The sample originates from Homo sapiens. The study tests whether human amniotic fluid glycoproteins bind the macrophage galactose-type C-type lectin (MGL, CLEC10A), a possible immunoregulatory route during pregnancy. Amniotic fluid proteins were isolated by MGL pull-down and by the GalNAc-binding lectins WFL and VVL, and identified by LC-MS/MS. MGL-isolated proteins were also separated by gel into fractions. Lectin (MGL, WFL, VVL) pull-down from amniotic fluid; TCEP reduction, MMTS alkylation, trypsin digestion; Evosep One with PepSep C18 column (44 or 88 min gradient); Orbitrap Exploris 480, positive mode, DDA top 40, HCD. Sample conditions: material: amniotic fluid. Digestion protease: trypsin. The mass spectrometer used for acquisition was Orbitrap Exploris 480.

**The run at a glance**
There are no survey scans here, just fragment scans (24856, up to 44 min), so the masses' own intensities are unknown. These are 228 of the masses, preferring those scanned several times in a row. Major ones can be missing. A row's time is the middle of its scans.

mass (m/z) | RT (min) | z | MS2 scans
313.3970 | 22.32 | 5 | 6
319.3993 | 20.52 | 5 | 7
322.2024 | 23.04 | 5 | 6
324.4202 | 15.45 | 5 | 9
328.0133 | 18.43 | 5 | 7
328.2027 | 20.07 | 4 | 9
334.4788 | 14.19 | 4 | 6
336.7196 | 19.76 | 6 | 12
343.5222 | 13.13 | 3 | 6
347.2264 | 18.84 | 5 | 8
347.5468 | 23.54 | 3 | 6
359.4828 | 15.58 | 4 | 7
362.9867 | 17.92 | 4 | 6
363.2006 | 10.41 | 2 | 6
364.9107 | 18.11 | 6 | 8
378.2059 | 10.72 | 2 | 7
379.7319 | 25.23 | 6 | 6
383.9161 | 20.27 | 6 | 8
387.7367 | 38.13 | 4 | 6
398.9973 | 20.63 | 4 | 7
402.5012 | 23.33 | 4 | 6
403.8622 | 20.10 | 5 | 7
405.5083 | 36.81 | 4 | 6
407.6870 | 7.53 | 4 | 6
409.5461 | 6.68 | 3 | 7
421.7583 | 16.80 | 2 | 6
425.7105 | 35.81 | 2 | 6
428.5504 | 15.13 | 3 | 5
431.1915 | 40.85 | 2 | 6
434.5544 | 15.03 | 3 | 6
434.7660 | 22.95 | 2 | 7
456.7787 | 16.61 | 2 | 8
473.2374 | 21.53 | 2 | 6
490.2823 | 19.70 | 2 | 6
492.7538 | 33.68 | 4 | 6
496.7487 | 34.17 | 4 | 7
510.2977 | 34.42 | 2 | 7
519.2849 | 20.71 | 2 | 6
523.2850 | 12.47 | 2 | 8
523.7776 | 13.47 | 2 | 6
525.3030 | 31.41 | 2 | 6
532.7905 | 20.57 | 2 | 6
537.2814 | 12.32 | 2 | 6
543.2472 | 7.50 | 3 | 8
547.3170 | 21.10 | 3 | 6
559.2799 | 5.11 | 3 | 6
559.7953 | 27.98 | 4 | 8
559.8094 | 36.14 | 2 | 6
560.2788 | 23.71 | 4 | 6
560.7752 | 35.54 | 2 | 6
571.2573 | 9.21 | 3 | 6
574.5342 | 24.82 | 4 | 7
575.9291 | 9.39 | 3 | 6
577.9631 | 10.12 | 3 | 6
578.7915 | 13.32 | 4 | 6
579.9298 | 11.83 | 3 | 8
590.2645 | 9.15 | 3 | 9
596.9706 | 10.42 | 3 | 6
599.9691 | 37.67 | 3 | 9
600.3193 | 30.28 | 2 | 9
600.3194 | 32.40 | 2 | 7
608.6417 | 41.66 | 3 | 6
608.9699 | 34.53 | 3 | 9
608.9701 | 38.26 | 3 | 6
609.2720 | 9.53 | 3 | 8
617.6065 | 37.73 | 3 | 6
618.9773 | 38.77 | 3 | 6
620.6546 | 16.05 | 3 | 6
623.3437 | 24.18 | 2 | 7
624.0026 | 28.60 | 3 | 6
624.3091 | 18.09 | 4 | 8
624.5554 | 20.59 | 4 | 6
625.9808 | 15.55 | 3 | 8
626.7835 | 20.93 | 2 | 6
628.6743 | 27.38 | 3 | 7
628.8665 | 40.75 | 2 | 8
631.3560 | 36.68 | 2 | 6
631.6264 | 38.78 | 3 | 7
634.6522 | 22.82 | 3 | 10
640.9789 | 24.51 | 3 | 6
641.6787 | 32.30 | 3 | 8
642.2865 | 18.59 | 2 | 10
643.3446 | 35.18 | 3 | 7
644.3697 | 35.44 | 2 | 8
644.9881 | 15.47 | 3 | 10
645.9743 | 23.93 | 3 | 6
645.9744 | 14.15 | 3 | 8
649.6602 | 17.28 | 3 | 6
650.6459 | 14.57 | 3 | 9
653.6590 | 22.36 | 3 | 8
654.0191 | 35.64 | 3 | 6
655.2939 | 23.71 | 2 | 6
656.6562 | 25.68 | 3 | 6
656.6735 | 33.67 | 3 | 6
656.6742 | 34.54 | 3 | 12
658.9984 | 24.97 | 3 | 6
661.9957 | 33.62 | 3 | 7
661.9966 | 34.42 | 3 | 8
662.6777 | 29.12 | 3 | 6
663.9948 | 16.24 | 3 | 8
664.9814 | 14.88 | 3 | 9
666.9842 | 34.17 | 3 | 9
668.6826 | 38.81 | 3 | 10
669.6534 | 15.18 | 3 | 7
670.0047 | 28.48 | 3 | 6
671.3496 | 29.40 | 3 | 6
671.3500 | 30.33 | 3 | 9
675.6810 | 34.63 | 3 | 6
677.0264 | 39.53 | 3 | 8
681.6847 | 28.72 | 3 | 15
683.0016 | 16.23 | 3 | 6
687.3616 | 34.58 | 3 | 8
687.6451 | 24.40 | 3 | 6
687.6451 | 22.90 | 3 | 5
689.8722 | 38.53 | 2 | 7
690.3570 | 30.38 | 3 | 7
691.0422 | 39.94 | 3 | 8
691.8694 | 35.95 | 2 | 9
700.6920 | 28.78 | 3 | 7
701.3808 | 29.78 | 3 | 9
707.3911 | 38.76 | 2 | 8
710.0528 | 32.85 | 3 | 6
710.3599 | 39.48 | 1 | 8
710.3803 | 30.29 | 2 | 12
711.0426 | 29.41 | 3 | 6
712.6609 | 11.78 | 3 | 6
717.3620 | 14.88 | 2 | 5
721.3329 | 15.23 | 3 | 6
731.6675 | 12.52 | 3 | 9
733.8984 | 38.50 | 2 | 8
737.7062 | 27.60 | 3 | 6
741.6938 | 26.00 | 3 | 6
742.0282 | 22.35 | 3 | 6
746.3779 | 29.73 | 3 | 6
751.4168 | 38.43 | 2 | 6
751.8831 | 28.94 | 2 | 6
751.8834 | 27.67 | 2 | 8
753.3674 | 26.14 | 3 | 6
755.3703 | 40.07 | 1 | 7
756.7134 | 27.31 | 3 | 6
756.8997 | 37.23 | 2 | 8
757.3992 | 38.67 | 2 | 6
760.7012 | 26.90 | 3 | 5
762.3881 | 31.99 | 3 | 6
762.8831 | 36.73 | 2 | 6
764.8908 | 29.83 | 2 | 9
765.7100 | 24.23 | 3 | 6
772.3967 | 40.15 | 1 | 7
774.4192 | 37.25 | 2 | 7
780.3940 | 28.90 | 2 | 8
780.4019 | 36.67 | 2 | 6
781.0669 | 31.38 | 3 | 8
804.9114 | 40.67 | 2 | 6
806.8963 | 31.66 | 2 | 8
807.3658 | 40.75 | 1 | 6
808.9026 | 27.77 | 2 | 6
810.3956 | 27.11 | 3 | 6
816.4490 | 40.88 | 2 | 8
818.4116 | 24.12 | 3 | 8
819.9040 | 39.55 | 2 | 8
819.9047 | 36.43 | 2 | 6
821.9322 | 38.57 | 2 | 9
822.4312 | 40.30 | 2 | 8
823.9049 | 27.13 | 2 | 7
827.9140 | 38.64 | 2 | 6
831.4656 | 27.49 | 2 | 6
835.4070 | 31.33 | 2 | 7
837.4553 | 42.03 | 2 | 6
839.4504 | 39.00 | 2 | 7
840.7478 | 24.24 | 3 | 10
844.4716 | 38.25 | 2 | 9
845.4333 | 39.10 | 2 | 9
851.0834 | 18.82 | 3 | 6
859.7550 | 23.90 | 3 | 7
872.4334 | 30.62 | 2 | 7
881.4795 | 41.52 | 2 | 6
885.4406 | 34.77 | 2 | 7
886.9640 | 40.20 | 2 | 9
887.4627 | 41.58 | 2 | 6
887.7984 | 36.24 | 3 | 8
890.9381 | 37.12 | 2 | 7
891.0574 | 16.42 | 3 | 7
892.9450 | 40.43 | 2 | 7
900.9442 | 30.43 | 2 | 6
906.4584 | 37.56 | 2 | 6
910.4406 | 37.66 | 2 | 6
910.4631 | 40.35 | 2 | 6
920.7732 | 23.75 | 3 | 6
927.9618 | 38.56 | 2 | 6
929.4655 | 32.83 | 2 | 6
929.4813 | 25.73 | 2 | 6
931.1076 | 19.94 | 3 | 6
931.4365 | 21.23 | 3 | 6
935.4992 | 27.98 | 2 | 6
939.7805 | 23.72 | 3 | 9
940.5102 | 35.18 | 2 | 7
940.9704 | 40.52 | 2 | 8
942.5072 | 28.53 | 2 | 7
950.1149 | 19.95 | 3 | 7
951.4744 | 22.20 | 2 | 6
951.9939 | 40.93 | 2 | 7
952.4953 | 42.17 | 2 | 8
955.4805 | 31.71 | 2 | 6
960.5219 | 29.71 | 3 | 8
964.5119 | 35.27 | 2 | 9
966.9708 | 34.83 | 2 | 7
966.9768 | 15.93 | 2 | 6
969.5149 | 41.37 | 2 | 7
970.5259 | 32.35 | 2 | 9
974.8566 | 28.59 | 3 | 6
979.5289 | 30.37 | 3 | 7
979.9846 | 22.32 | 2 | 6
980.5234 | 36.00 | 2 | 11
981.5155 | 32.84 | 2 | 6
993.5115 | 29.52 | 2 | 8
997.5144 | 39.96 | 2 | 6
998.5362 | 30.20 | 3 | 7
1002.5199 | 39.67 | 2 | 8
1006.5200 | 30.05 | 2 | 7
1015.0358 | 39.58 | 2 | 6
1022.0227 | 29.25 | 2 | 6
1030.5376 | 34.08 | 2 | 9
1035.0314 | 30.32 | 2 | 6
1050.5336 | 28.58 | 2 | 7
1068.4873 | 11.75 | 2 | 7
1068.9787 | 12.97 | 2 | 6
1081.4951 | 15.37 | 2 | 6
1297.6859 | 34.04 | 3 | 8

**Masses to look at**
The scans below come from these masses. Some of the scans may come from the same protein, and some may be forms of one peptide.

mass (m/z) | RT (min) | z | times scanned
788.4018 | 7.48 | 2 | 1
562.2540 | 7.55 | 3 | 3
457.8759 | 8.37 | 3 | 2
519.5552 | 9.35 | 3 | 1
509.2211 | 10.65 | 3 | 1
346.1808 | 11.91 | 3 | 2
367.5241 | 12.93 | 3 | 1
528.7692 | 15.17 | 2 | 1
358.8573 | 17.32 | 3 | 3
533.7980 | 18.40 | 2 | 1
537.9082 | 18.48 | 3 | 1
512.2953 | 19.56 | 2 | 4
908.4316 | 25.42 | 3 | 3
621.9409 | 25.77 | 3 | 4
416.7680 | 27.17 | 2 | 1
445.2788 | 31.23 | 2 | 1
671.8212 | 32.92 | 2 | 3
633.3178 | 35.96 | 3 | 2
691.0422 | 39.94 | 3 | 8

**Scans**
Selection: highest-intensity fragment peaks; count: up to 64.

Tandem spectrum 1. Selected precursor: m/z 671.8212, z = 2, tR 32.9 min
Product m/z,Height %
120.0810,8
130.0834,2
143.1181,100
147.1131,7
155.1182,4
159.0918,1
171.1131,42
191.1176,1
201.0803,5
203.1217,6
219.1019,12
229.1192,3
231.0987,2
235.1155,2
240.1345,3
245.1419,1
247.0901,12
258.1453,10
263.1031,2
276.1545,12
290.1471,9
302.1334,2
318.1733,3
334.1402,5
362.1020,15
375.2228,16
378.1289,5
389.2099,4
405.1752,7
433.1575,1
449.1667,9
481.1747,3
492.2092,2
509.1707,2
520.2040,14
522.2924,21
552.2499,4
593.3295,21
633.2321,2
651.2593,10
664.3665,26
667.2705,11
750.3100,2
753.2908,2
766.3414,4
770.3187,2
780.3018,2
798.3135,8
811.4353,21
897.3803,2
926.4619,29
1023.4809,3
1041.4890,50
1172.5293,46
Best match: AVMDDFAAFVEK
Reliability: very strong, 99%
Source protein: Albumin (ALB, P02768)
Marked peaks:
* 120.0810 = imm. F
* 143.1181 = a2
* 147.1131 = y1
* 171.1131 = b2
* 229.1192 = VE internal
* 258.1453 = y2-H2O
* 263.1031 = DF internal
* 276.1545 = y2
* 334.1402 = DFA internal
* 362.1020 = MDD internal
* 375.2228 = y3
* 378.1289 = DDF internal
* 405.1752 = DFAA internal
* 449.1667 = DDFA internal
* 509.1707 = MDDF internal
* 522.2924 = y4
* 593.3295 = y5
* 664.3665 = y6
* 750.3100 = b7
* 811.4353 = y7
* 926.4619 = y8
* 1023.4809 = y9-H2O
* 1041.4890 = y9
* 1172.5293 = y10

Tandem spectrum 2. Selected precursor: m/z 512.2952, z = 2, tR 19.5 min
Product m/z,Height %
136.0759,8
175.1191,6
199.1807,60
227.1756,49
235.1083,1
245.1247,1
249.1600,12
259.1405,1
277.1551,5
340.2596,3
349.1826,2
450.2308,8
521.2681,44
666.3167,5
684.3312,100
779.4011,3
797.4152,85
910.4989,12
Best match: LILE[Methyl]HQEK
Reliability: very weak, 20%
Lower-ranked matches: LILEHQE[Methyl]K (very weak, 20%)
Localization is not certain.
Source protein: Sodium channel and clathrin linker 1 (SCLT1, Q96NL6), if the peptide is right
Marked peaks for the leading candidate:
* 199.1807 = a2
* 227.1756 = b2
* 340.2596 = b3
* 666.3167 = y5-H2O
* 684.3312 = y5
* 779.4011 = y6-H2O
* 797.4152 = y6
* 910.4989 = y7

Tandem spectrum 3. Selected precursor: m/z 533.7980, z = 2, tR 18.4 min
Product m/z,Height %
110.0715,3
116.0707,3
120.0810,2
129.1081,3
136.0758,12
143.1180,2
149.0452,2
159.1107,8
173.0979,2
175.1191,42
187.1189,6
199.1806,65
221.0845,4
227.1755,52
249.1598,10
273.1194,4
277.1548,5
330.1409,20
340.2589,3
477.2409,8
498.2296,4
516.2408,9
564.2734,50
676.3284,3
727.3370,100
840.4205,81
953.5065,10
Best match: LILEH[Carbamidomethyl]QEK
Reliability: very weak, 20%
Lower-ranked matches: LILEHQE[Carbamidomethyl]K (very weak, 5%); LILE[Carbamidomethyl]HQEK (very weak, 5%)
Localization is not certain.
Source protein: Sodium channel and clathrin linker 1 (SCLT1, Q96NL6), if the peptide is right
Marked peaks for the leading candidate:
* 110.0715 = imm. H
* 199.1806 = a2
* 227.1755 = b2
* 340.2589 = b3
* 727.3370 = y5
* 840.4205 = y6
* 953.5065 = y7

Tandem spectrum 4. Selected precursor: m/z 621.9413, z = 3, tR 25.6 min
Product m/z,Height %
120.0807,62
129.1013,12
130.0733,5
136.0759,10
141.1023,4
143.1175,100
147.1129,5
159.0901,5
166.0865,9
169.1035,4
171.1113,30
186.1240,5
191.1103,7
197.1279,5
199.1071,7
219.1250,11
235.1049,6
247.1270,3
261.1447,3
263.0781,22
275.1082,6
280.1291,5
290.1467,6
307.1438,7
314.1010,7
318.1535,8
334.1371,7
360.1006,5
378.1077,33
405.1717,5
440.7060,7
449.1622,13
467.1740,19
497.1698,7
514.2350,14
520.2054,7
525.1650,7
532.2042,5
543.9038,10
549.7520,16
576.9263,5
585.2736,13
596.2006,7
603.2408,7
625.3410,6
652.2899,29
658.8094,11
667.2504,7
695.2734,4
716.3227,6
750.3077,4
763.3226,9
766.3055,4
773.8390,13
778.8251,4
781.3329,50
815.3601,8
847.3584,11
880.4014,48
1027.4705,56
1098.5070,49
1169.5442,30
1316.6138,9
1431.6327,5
Best match: AVM[Oxidation]DDFAAFVEK[Carbamidomethyl]C[Carbamidomethyl]C[Carbamidomethyl]K
Reliability: moderate, 75%
Source protein: Albumin (ALB, P02768), if the peptide is right
Marked peaks:
* 120.0807 = imm. F
* 129.1013 = y1-H2O
* 143.1175 = a2
* 147.1129 = y1
* 171.1113 = b2
* 307.1438 = y2
* 334.1371 = DFA internal
* 440.7060 = y6^2
* 449.1622 = y3-H2O
* 467.1740 = y3
* 514.2350 = y7^2
* 525.1650 = M[Oxidation]DDF internal
* 549.7520 = y8^2
* 585.2736 = y9^2
* 652.2899 = y4
* 658.8094 = y10^2
* 695.2734 = b6
* 716.3227 = y11^2
* 763.3226 = y5-H2O
* 766.3055 = b7
* 773.8390 = y12^2
* 781.3329 = y5
* 815.3601 = y13-CH4SO^2
* 847.3584 = y13^2
* 880.4014 = y6
* 1027.4705 = y7
* 1098.5070 = y8
* 1169.5442 = y9
* 1316.6138 = y10
* 1431.6327 = y11

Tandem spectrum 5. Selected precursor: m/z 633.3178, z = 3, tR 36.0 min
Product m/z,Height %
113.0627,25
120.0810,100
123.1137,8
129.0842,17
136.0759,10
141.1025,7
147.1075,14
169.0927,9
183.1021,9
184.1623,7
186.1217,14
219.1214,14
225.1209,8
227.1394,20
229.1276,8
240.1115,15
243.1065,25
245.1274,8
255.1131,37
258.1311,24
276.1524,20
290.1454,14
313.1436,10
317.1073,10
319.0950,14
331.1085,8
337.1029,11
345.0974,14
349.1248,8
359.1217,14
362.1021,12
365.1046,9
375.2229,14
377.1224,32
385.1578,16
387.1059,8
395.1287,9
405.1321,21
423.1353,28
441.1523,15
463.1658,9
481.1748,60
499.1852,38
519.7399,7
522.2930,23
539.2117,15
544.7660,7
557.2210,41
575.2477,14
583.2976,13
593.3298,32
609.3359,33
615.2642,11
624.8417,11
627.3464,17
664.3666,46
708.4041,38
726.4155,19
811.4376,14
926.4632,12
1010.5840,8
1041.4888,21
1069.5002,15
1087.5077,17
Best match: EQLK[Carbamidomethyl]AVMDDFAAFVEK
Reliability: very weak, 30%
Lower-ranked matches: [Carbamidomethyl]-EQLKAVMDDFAAFVEK (very weak, 25%); E[Carbamidomethyl]QLKAVMDDFAAFVEK (very weak, 15%)
Localization is not certain.
Source protein: Albumin (ALB, P02768), if the peptide is right
Marked peaks for the leading candidate:
* 120.0810 = imm. F
* 276.1524 = y2
* 362.1021 = MDD internal
* 375.2229 = y3
* 522.2930 = y4
* 593.3298 = y5
* 609.3359 = b5-H2O
* 627.3464 = b5
* 664.3666 = y6
* 708.4041 = b6-H2O
* 726.4155 = b6
* 811.4376 = y7
* 926.4632 = y8
* 1041.4888 = y9
* 1069.5002 = b9-H2O
* 1087.5077 = b9

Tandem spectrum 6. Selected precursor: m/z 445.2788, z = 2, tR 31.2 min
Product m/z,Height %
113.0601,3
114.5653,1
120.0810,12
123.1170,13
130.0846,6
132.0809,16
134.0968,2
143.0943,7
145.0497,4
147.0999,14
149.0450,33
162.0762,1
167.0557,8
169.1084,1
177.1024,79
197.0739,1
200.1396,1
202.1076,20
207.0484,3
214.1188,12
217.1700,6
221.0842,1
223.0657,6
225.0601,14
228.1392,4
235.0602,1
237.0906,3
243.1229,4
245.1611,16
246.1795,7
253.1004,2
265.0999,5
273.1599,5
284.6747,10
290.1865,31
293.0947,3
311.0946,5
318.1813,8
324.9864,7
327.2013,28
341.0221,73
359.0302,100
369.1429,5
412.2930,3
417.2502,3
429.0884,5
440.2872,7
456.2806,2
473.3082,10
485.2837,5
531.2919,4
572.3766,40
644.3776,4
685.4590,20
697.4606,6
Best match: [Carbamidomethyl]-FLVNLVK
Reliability: strong, 85%
Source protein: Afamin (AFM, P43652)
Marked peaks:
* 120.0810 = imm. F
* 130.0846 = y1-NH3
* 177.1024 = a1
* 246.1795 = y2
* 290.1865 = a2
* 318.1813 = b2
* 327.2013 = LVN internal
* 417.2502 = b3
* 440.2872 = LVNL internal
* 456.2806 = y4-NH3
* 473.3082 = y4
* 531.2919 = b4
* 572.3766 = y5
* 644.3776 = b5
* 685.4590 = y6

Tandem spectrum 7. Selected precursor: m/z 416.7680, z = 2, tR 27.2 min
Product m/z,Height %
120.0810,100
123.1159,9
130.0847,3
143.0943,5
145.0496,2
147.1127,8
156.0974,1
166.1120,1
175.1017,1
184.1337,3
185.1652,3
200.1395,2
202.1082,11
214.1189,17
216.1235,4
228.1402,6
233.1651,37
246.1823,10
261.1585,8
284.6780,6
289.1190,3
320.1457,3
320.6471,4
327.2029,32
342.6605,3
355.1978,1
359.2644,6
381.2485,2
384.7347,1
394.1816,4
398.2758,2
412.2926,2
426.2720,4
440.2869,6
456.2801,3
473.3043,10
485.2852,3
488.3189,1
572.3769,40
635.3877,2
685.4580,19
Compared with scan 6, this peptide measures about 57.02 Da lighter. Shared peaks include that scan's y2, y4, y5 and y6. Shifted by that mass: that scan's b2 to 261.1585.
Best match: FLVNLVK
Reliability: very strong, 99%
Source protein: Afamin (AFM, P43652)
Marked peaks:
* 120.0810 = imm. F
* 130.0847 = y1-NH3
* 147.1127 = y1
* 214.1189 = VN internal
* 233.1651 = a2
* 246.1823 = y2
* 261.1585 = b2
* 327.2029 = LVN internal
* 359.2644 = y3
* 426.2720 = VNLV internal
* 440.2869 = LVNL internal
* 456.2801 = y4-NH3
* 473.3043 = y4
* 572.3769 = y5
* 685.4580 = y6

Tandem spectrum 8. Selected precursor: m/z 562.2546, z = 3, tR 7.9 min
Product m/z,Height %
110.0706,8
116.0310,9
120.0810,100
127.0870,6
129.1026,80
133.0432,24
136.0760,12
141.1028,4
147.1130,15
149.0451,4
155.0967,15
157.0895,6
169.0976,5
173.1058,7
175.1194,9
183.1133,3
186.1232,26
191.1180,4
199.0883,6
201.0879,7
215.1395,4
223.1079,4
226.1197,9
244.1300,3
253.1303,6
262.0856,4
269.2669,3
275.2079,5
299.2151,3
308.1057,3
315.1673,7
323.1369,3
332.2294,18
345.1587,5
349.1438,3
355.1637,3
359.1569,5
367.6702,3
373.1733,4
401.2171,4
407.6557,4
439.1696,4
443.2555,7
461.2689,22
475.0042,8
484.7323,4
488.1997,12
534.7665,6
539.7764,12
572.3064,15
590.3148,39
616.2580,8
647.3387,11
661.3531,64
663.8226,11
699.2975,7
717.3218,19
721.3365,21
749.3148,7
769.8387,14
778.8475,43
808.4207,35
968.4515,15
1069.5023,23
Best match: [Carbamidomethyl]-ADDKETC[Carbamidomethyl]FAEEGKK
Reliability: strong, 85%
Source protein: Albumin (ALB, P02768)
Marked peaks:
* 120.0810 = imm. F
* 129.1026 = y1-H2O
* 133.0432 = imm. C(cam)
* 147.1130 = y1
* 186.1232 = GK internal
* 201.0879 = AE internal
* 244.1300 = DK internal
* 262.0856 = TC[Carbamidomethyl] internal
* 275.2079 = y2
* 308.1057 = C[Carbamidomethyl]F internal
* 315.1673 = EGK internal
* 332.2294 = y3
* 355.1637 = DKE-H2O internal
* 359.1569 = b6^2
* 373.1733 = DKE internal
* 439.1696 = b7^2
* 461.2689 = y4
* 484.7323 = y8^2
* 488.1997 = DDKE internal
* 572.3064 = y5-H2O
* 590.3148 = y5
* 616.2580 = b5
* 661.3531 = y6
* 663.8226 = y11^2
* 699.2975 = b6-H2O
* 721.3365 = y12^2
* 778.8475 = y13^2
* 808.4207 = y7
* 968.4515 = y8
* 1069.5023 = y9

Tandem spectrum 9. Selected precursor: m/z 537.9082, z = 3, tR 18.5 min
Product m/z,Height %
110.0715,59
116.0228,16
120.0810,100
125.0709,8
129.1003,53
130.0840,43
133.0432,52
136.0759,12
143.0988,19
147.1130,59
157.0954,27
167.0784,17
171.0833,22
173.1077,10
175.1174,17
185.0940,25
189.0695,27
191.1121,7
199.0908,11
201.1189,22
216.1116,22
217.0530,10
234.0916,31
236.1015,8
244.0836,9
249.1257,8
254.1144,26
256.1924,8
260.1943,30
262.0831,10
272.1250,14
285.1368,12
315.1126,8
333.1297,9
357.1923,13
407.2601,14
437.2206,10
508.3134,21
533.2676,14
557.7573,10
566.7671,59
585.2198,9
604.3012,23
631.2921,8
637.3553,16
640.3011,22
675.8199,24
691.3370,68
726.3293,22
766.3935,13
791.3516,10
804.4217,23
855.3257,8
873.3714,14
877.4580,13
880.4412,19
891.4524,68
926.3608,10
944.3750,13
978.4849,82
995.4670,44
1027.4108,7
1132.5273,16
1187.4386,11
Best match: C[Carbamidomethyl]TAFHDNEETFLK
Reliability: very strong, 99%
Source protein: Albumin (ALB, P02768)
Marked peaks:
* 110.0715 = imm. H
* 120.0810 = imm. F
* 130.0840 = y1-NH3
* 133.0432 = a1
* 147.1130 = y1
* 234.0916 = a2
* 249.1257 = TF internal
* 260.1943 = y2
* 262.0831 = b2
* 285.1368 = FH internal
* 315.1126 = b3-H2O
* 508.3134 = y4
* 557.7573 = y9-H2O^2
* 566.7671 = y9^2
* 631.2921 = y10-H2O^2
* 637.3553 = y5
* 640.3011 = y10^2
* 675.8199 = y11^2
* 766.3935 = y6
* 880.4412 = y7
* 995.4670 = y8
* 1132.5273 = y9
* 1187.4386 = b10-H2O

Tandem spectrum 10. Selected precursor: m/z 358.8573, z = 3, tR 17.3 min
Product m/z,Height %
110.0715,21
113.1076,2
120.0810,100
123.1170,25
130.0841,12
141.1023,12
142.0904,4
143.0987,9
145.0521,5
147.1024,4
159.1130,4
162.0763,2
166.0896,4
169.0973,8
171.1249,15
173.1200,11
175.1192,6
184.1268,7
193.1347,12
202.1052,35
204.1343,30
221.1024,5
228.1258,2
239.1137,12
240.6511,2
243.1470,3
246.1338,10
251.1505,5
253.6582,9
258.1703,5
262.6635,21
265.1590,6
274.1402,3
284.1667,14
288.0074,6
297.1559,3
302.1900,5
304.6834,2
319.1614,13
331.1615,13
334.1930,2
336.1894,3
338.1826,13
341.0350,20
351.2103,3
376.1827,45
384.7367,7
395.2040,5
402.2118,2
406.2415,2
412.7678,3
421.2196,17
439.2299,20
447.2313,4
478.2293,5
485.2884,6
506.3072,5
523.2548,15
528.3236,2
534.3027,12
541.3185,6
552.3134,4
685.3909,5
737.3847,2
Best match: SLHTLFGDK[Carbamidomethyl]
Reliability: weak, 60%
Lower-ranked matches: SLHTLFGD[Carbamidomethyl]K (very weak, 10%)
Localization is not certain.
Source protein: Albumin (ALB, P02768), if the peptide is right
Marked peaks for the leading candidate:
* 110.0715 = imm. H
* 120.0810 = imm. F
* 204.1343 = y1
* 221.1024 = HT-H2O internal
* 239.1137 = HT internal
* 251.1505 = LH internal
* 319.1614 = y2
* 338.1826 = b3
* 376.1827 = y3
* 421.2196 = b4-H2O
* 439.2299 = b4
* 523.2548 = y4
* 534.3027 = b5-H2O
* 552.3134 = b5
* 737.3847 = y6

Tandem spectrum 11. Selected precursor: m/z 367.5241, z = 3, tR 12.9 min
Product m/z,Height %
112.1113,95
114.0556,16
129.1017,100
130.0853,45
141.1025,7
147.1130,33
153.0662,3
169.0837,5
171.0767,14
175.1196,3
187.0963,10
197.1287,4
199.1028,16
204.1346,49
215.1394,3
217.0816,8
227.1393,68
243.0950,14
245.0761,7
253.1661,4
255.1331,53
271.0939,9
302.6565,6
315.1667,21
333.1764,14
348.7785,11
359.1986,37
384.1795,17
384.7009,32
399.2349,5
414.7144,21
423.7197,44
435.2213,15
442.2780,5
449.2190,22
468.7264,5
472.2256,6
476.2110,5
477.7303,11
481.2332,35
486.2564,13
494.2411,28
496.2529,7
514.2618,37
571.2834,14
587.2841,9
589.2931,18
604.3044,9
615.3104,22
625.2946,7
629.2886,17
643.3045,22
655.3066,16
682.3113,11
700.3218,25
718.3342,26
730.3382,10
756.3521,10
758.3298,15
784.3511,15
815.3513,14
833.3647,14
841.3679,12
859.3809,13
Best match: [Delta:H(2)C(2)]-LDELRDEGK
Reliability: strong, 85%
Source protein: Albumin (ALB, P02768)
Marked peaks:
* 112.1113 = a1
* 129.1017 = y1-H2O
* 130.0853 = y1-NH3
* 147.1130 = y1
* 204.1346 = y2
* 217.0816 = DE-CO internal
* 227.1393 = a2
* 245.0761 = DE internal
* 255.1331 = b2
* 302.6565 = y5^2
* 315.1667 = y3-H2O
* 333.1764 = y3
* 359.1986 = y6^2
* 384.1795 = b3
* 384.7009 = b6^2
* 399.2349 = ELR internal
* 414.7144 = y7-H2O^2
* 423.7197 = y7^2
* 449.2190 = b7^2
* 468.7264 = b8-H2O^2
* 472.2256 = y8-H2O^2
* 477.7303 = b8^2
* 481.2332 = y8^2
* 514.2618 = DELR internal
* 587.2841 = y5-NH3
* 604.3044 = y5

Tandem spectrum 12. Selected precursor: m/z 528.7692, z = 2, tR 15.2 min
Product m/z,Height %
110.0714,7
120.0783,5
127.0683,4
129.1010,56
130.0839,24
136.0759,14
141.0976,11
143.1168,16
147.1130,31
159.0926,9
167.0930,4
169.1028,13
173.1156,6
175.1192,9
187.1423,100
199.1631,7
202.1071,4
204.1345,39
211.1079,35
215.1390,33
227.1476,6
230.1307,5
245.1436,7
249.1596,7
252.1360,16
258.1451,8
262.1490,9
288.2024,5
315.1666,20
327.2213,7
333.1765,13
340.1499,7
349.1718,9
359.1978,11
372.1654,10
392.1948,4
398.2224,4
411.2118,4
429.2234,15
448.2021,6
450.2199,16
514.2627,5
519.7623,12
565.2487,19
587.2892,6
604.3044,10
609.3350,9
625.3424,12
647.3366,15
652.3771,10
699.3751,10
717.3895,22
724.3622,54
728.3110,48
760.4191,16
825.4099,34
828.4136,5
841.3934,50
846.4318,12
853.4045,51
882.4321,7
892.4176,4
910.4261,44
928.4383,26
Against scan 11, the neutral mass is about 44.03 Da lighter. The peaks in common include that scan's y1, y2, y3, y5 and y6^2. Shifted by that mass: scan 11's b2 to 211.1079, b3 to 340.1499.
Best match: LD[Dehydrated]ELRDEGK
Reliability: strong, 90%
Source protein: Albumin (ALB, P02768)
Marked peaks:
* 129.1010 = y1-H2O
* 130.0839 = y1-NH3
* 147.1130 = y1
* 204.1345 = y2
* 211.1079 = b2
* 315.1666 = y3-H2O
* 333.1765 = y3
* 340.1499 = b3
* 359.1978 = y6^2
* 448.2021 = y4
* 514.2627 = ELRD internal
* 519.7623 = p-H2O^2
* 604.3044 = y5
* 609.3350 = b5
* 699.3751 = y6-H2O
* 717.3895 = y6
* 724.3622 = b6
* 825.4099 = a7
* 828.4136 = y7-H2O
* 846.4318 = y7
* 853.4045 = b7
* 882.4321 = a8
* 892.4176 = b8-H2O
* 910.4261 = b8

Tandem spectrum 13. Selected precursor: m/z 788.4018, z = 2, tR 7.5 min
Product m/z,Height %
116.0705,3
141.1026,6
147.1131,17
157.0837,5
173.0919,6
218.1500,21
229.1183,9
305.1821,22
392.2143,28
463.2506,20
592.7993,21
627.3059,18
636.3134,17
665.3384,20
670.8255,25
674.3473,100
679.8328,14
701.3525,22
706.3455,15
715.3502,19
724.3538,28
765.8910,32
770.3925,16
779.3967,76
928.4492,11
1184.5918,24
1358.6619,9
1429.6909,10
Best match: LDELRDEGK[Carbamidomethyl]ASSAK
Reliability: very weak, 30%
Lower-ranked matches: LDELRDE[Carbamidomethyl]GKASSAK (very weak, 15%); LDE[Carbamidomethyl]LRDEGKASSAK (very weak, 15%); LDELRD[Carbamidomethyl]EGKASSAK (very weak, 10%)
Localization is not certain.
Source protein: Albumin (ALB, P02768), if the peptide is right
Marked peaks for the leading candidate:
* 147.1131 = y1
* 218.1500 = y2
* 229.1183 = b2
* 305.1821 = y3
* 392.2143 = y4
* 463.2506 = y5
* 592.7993 = b10^2
* 627.3059 = b11-H2O^2
* 636.3134 = b11^2
* 665.3384 = y12-H2O^2
* 670.8255 = b12-H2O^2
* 674.3473 = y12^2
* 679.8328 = b12^2
* 706.3455 = b13-H2O^2
* 715.3502 = b13^2
* 779.3967 = p-H2O^2
* 1184.5918 = b10
* 1358.6619 = b12
* 1429.6909 = b13

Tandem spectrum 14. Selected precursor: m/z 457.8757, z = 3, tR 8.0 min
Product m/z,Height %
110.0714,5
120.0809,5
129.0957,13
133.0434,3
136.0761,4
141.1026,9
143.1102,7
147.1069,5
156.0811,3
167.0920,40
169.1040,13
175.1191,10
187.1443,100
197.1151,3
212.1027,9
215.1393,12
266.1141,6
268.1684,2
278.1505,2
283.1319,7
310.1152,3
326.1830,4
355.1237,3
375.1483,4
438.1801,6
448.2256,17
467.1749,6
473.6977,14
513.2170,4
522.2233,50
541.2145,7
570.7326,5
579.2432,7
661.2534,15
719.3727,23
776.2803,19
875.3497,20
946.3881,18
Best match: TINPAVDH[Carbamidomethyl]C[Carbamidomethyl]C[Carbamidomethyl]K
Reliability: moderate, 75%
Source protein: Afamin (AFM, P43652), if the peptide is right
Marked peaks:
* 110.0714 = imm. H
* 133.0434 = imm. C(cam)
* 187.1443 = a2
* 212.1027 = NP internal
* 215.1393 = b2
* 310.1152 = DH[Carbamidomethyl] internal
* 438.1801 = y6^2
* 467.1749 = y3
* 473.6977 = y7^2
* 513.2170 = y8-H2O^2
* 522.2233 = y8^2
* 570.7326 = y9-NH3^2
* 579.2432 = y9^2
* 661.2534 = y4
* 776.2803 = y5
* 875.3497 = y6
* 946.3881 = y7

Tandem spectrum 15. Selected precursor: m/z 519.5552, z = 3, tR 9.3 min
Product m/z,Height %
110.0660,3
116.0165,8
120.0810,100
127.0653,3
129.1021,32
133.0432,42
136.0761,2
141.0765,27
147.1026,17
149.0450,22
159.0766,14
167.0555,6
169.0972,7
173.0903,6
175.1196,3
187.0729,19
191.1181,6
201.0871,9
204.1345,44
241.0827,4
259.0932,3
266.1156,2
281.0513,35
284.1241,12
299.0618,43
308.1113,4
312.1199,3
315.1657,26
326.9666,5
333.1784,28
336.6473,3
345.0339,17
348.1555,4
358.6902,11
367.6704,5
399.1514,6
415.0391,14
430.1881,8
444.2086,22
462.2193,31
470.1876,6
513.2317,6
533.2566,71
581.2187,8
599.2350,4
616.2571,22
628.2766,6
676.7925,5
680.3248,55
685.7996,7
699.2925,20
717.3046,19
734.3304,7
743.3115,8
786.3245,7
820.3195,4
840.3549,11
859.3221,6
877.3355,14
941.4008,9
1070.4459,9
Against scan 8, this peptide measures about 128.10 Da lighter. The peaks in common include that scan's b5. Moved by the same mass: that scan's y3 to 204.1345 (y2 here), y4 to 333.1784 (y3 here), y5 to 462.2193 (y4 here), y6 to 533.2566 (y5 here), y7 to 680.3248 (y6 here).
Best match: ADDK[Carbamidomethyl]ETC[Carbamidomethyl]FAEEGK
Reliability: moderate, 70%
Source protein: Albumin (ALB, P02768), if the peptide is right
Marked peaks:
* 120.0810 = imm. F
* 129.1021 = y1-H2O
* 133.0432 = imm. C(cam)
* 159.0766 = a2
* 173.0903 = AE-CO internal
* 187.0729 = b2
* 201.0871 = AE internal
* 204.1345 = y2
* 241.0827 = EE-H2O internal
* 259.0932 = EE internal
* 315.1657 = y3-H2O
* 333.1784 = y3
* 348.1555 = FAE internal
* 444.2086 = y4-H2O
* 462.2193 = y4
* 470.1876 = b4-NH3
* 533.2566 = y5
* 599.2350 = b5-NH3
* 616.2571 = b5
* 676.7925 = y11-H2O^2
* 680.3248 = y6
* 685.7996 = y11^2
* 699.2925 = b6-H2O
* 717.3046 = b6
* 743.3115 = y12^2
* 840.3549 = y7
* 859.3221 = b7-H2O
* 877.3355 = b7
* 941.4008 = y8
* 1070.4459 = y9

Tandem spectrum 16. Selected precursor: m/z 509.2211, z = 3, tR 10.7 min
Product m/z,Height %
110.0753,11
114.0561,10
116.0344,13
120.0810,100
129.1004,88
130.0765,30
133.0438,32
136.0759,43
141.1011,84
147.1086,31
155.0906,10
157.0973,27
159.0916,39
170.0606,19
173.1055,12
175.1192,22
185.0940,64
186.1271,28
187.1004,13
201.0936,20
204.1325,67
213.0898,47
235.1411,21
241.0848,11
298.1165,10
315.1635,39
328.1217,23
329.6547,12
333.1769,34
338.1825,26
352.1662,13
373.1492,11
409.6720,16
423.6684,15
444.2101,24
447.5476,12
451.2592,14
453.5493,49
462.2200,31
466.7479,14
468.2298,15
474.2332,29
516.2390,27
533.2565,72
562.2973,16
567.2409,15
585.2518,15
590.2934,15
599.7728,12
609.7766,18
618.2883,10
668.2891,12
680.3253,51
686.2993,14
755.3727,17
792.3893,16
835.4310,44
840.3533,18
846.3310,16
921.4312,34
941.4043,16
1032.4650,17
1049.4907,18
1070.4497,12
Best match: [Delta:H(2)C(2)]-ADDKETC[Carbamidomethyl]FAEEGK
Reliability: strong, 85%
Source protein: Albumin (ALB, P02768)
Marked peaks:
* 120.0810 = imm. F
* 133.0438 = imm. C(cam)
* 185.0940 = a2
* 204.1325 = y2
* 213.0898 = b2
* 315.1635 = y3-H2O
* 333.1769 = y3
* 423.6684 = b7^2
* 444.2101 = y4-H2O
* 462.2200 = y4
* 533.2565 = y5
* 567.2409 = b5-H2O
* 585.2518 = b5
* 599.7728 = y10^2
* 668.2891 = b6-H2O
* 680.3253 = y6
* 686.2993 = b6
* 840.3533 = y7
* 846.3310 = b7
* 941.4043 = y8
* 1070.4497 = y9

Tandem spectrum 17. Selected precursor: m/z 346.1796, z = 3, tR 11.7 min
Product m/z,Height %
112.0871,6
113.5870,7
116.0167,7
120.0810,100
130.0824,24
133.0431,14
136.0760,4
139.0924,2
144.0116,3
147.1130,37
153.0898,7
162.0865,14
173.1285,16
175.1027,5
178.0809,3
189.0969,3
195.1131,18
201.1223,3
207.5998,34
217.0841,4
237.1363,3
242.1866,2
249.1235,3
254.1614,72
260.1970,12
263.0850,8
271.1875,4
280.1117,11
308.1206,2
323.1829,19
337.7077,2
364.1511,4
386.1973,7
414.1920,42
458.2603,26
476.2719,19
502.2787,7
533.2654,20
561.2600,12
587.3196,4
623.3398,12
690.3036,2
Best match: RPC[Carbamidomethyl]FESLK
Reliability: very strong, 99%
Source protein: Afamin (AFM, P43652)
Marked peaks:
* 112.0871 = imm. R-NH3
* 120.0810 = imm. F
* 133.0431 = imm. C(cam)
* 147.1130 = y1
* 173.1285 = SL-CO internal
* 201.1223 = SL internal
* 207.5998 = b3^2
* 217.0841 = ES internal
* 237.1363 = b2-NH3
* 242.1866 = y2-H2O
* 254.1614 = b2
* 260.1970 = y2
* 364.1511 = FES internal
* 386.1973 = a3
* 414.1920 = b3
* 458.2603 = y4-H2O
* 476.2719 = y4
* 533.2654 = a4
* 561.2600 = b4
* 623.3398 = y5
* 690.3036 = b5

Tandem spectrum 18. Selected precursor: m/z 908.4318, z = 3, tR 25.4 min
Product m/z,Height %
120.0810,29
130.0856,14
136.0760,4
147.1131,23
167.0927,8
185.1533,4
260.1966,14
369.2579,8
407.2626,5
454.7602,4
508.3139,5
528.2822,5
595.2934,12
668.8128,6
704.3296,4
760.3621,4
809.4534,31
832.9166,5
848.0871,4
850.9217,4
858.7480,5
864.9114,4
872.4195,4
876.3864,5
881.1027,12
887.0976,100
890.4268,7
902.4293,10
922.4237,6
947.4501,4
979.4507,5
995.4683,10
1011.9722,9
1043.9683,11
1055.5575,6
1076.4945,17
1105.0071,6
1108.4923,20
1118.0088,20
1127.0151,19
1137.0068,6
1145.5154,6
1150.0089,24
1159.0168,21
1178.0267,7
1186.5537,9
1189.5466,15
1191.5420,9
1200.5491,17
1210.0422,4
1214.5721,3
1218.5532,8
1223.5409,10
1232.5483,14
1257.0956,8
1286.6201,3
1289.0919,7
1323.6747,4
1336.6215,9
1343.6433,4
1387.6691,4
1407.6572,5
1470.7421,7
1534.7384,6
Compared with scan 9, the neutral mass is about 1111.57 Da heavier. Recurring here: scan 9's y1, y2, y4 and y8.
Best match: LVRPEVDVM[Oxidation]C[Carbamidomethyl]TAFH[Carbamidomethyl]DNEETFLK
Reliability: strong, 90%
Source protein: Albumin (ALB, P02768)
Marked peaks:
* 120.0810 = imm. F
* 130.0856 = y1-NH3
* 147.1131 = y1
* 260.1966 = y2
* 369.2579 = b3
* 407.2626 = y3
* 454.7602 = b8^2
* 508.3139 = y4
* 528.2822 = b9^2
* 668.8128 = y10^2
* 704.3296 = y11^2
* 809.4534 = b7
* 864.9114 = b14^2
* 887.0976 = p-CH4SO^3
* 902.4293 = p-H2O^3
* 922.4237 = b15^2
* 979.4507 = b16^2
* 995.4683 = y8
* 1043.9683 = b17^2
* 1055.5575 = b9
* 1108.4923 = b18^2
* 1150.0089 = b19-H2O^2
* 1159.0168 = b19^2
* 1178.0267 = y19^2
* 1189.5466 = y9
* 1223.5409 = b20-H2O^2
* 1232.5483 = b20^2
* 1289.0919 = b21^2
* 1323.6747 = b12-CH4SO
* 1336.6215 = y10
* 1387.6691 = b12
* 1407.6572 = y11
* 1470.7421 = b13-CH4SO
* 1534.7384 = b13

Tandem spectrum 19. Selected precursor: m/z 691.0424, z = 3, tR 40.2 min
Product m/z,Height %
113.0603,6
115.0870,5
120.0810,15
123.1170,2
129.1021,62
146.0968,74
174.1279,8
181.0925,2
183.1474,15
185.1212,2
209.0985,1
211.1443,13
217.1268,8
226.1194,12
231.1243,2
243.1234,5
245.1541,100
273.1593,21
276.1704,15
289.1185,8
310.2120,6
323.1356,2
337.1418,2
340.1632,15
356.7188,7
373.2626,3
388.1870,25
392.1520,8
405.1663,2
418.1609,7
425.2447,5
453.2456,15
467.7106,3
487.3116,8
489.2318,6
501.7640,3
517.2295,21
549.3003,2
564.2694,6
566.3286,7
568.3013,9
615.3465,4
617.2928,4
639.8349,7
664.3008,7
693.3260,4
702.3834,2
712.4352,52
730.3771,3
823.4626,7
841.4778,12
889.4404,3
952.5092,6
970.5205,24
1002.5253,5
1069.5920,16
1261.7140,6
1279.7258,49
Best match: [Delta:H(2)C(2)]-VFDEFKPLVEEPQNLIK
Reliability: strong, 90%
Source protein: Albumin (ALB, P02768)
Marked peaks:
* 120.0810 = imm. F
* 129.1021 = y1-H2O
* 273.1593 = b2
* 310.2120 = PLV internal
* 340.1632 = PQN internal
* 356.7188 = y6^2
* 388.1870 = b3
* 453.2456 = PQNL internal
* 489.2318 = a4
* 501.7640 = b8^2
* 517.2295 = b4
* 566.3286 = PQNLI internal
* 568.3013 = PLVEE internal
* 664.3008 = b5
* 712.4352 = y6
* 823.4626 = y7-H2O
* 841.4778 = y7
* 889.4404 = b7
* 952.5092 = y8-H2O
* 970.5205 = y8
* 1002.5253 = b8
* 1069.5920 = y9
* 1261.7140 = y11-H2O
* 1279.7258 = y11

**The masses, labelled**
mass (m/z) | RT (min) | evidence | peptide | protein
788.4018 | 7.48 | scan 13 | LDELRDEGK[Carbamidomethyl]ASSAK (only a guess) | ALB, if the peptide is right
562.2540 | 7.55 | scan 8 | [Carbamidomethyl]-ADDKETC[Carbamidomethyl]FAEEGKK | ALB
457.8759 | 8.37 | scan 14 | TINPAVDH[Carbamidomethyl]C[Carbamidomethyl]C[Carbamidomethyl]K (uncertain) | AFM, if the peptide is right
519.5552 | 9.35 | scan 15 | ADDK[Carbamidomethyl]ETC[Carbamidomethyl]FAEEGK (uncertain) | ALB, if the peptide is right
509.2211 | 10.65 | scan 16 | [Delta:H(2)C(2)]-ADDKETC[Carbamidomethyl]FAEEGK | ALB
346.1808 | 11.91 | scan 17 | RPC[Carbamidomethyl]FESLK | AFM
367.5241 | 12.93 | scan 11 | [Delta:H(2)C(2)]-LDELRDEGK | ALB
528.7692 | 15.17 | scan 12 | LD[Dehydrated]ELRDEGK | ALB
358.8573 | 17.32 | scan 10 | SLHTLFGDK[Carbamidomethyl] (uncertain) | ALB, if the peptide is right
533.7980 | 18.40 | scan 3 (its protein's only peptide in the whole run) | LILEH[Carbamidomethyl]QEK (only a guess) | SCLT1, if the peptide is right (rests on one peptide)
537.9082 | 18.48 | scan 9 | C[Carbamidomethyl]TAFHDNEETFLK | ALB
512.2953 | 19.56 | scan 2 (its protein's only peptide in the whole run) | LILE[Methyl]HQEK (only a guess) | SCLT1, if the peptide is right (rests on one peptide)
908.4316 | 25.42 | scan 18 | LVRPEVDVM[Oxidation]C[Carbamidomethyl]TAFH[Carbamidomethyl]DNEETFLK | ALB
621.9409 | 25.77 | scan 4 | AVM[Oxidation]DDFAAFVEK[Carbamidomethyl]C[Carbamidomethyl]C[Carbamidomethyl]K (uncertain) | ALB, if the peptide is right
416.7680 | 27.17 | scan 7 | FLVNLVK | AFM
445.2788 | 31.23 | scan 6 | [Carbamidomethyl]-FLVNLVK | AFM
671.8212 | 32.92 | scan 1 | AVMDDFAAFVEK | ALB
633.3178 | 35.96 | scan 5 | EQLK[Carbamidomethyl]AVMDDFAAFVEK (only a guess) | ALB, if the peptide is right
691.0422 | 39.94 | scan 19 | [Delta:H(2)C(2)]-VFDEFKPLVEEPQNLIK | ALB

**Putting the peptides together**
- Scans 1, 8, 9, 11, 12, 16, 18 and 19: 7 peptides of Albumin (ALB, P02768). These scans cover residues 139-160, 206-214, 397-413, 570-581 and 585-598 of its 609 residues. Scans 4, 5, 10, 13 and 15 may belong here too.
- Scans 6, 7 and 17: 2 peptides of Afamin (AFM, P43652). These scans cover residues 507-514 and 550-556 of its 599 residues. Scan 14 may belong here too.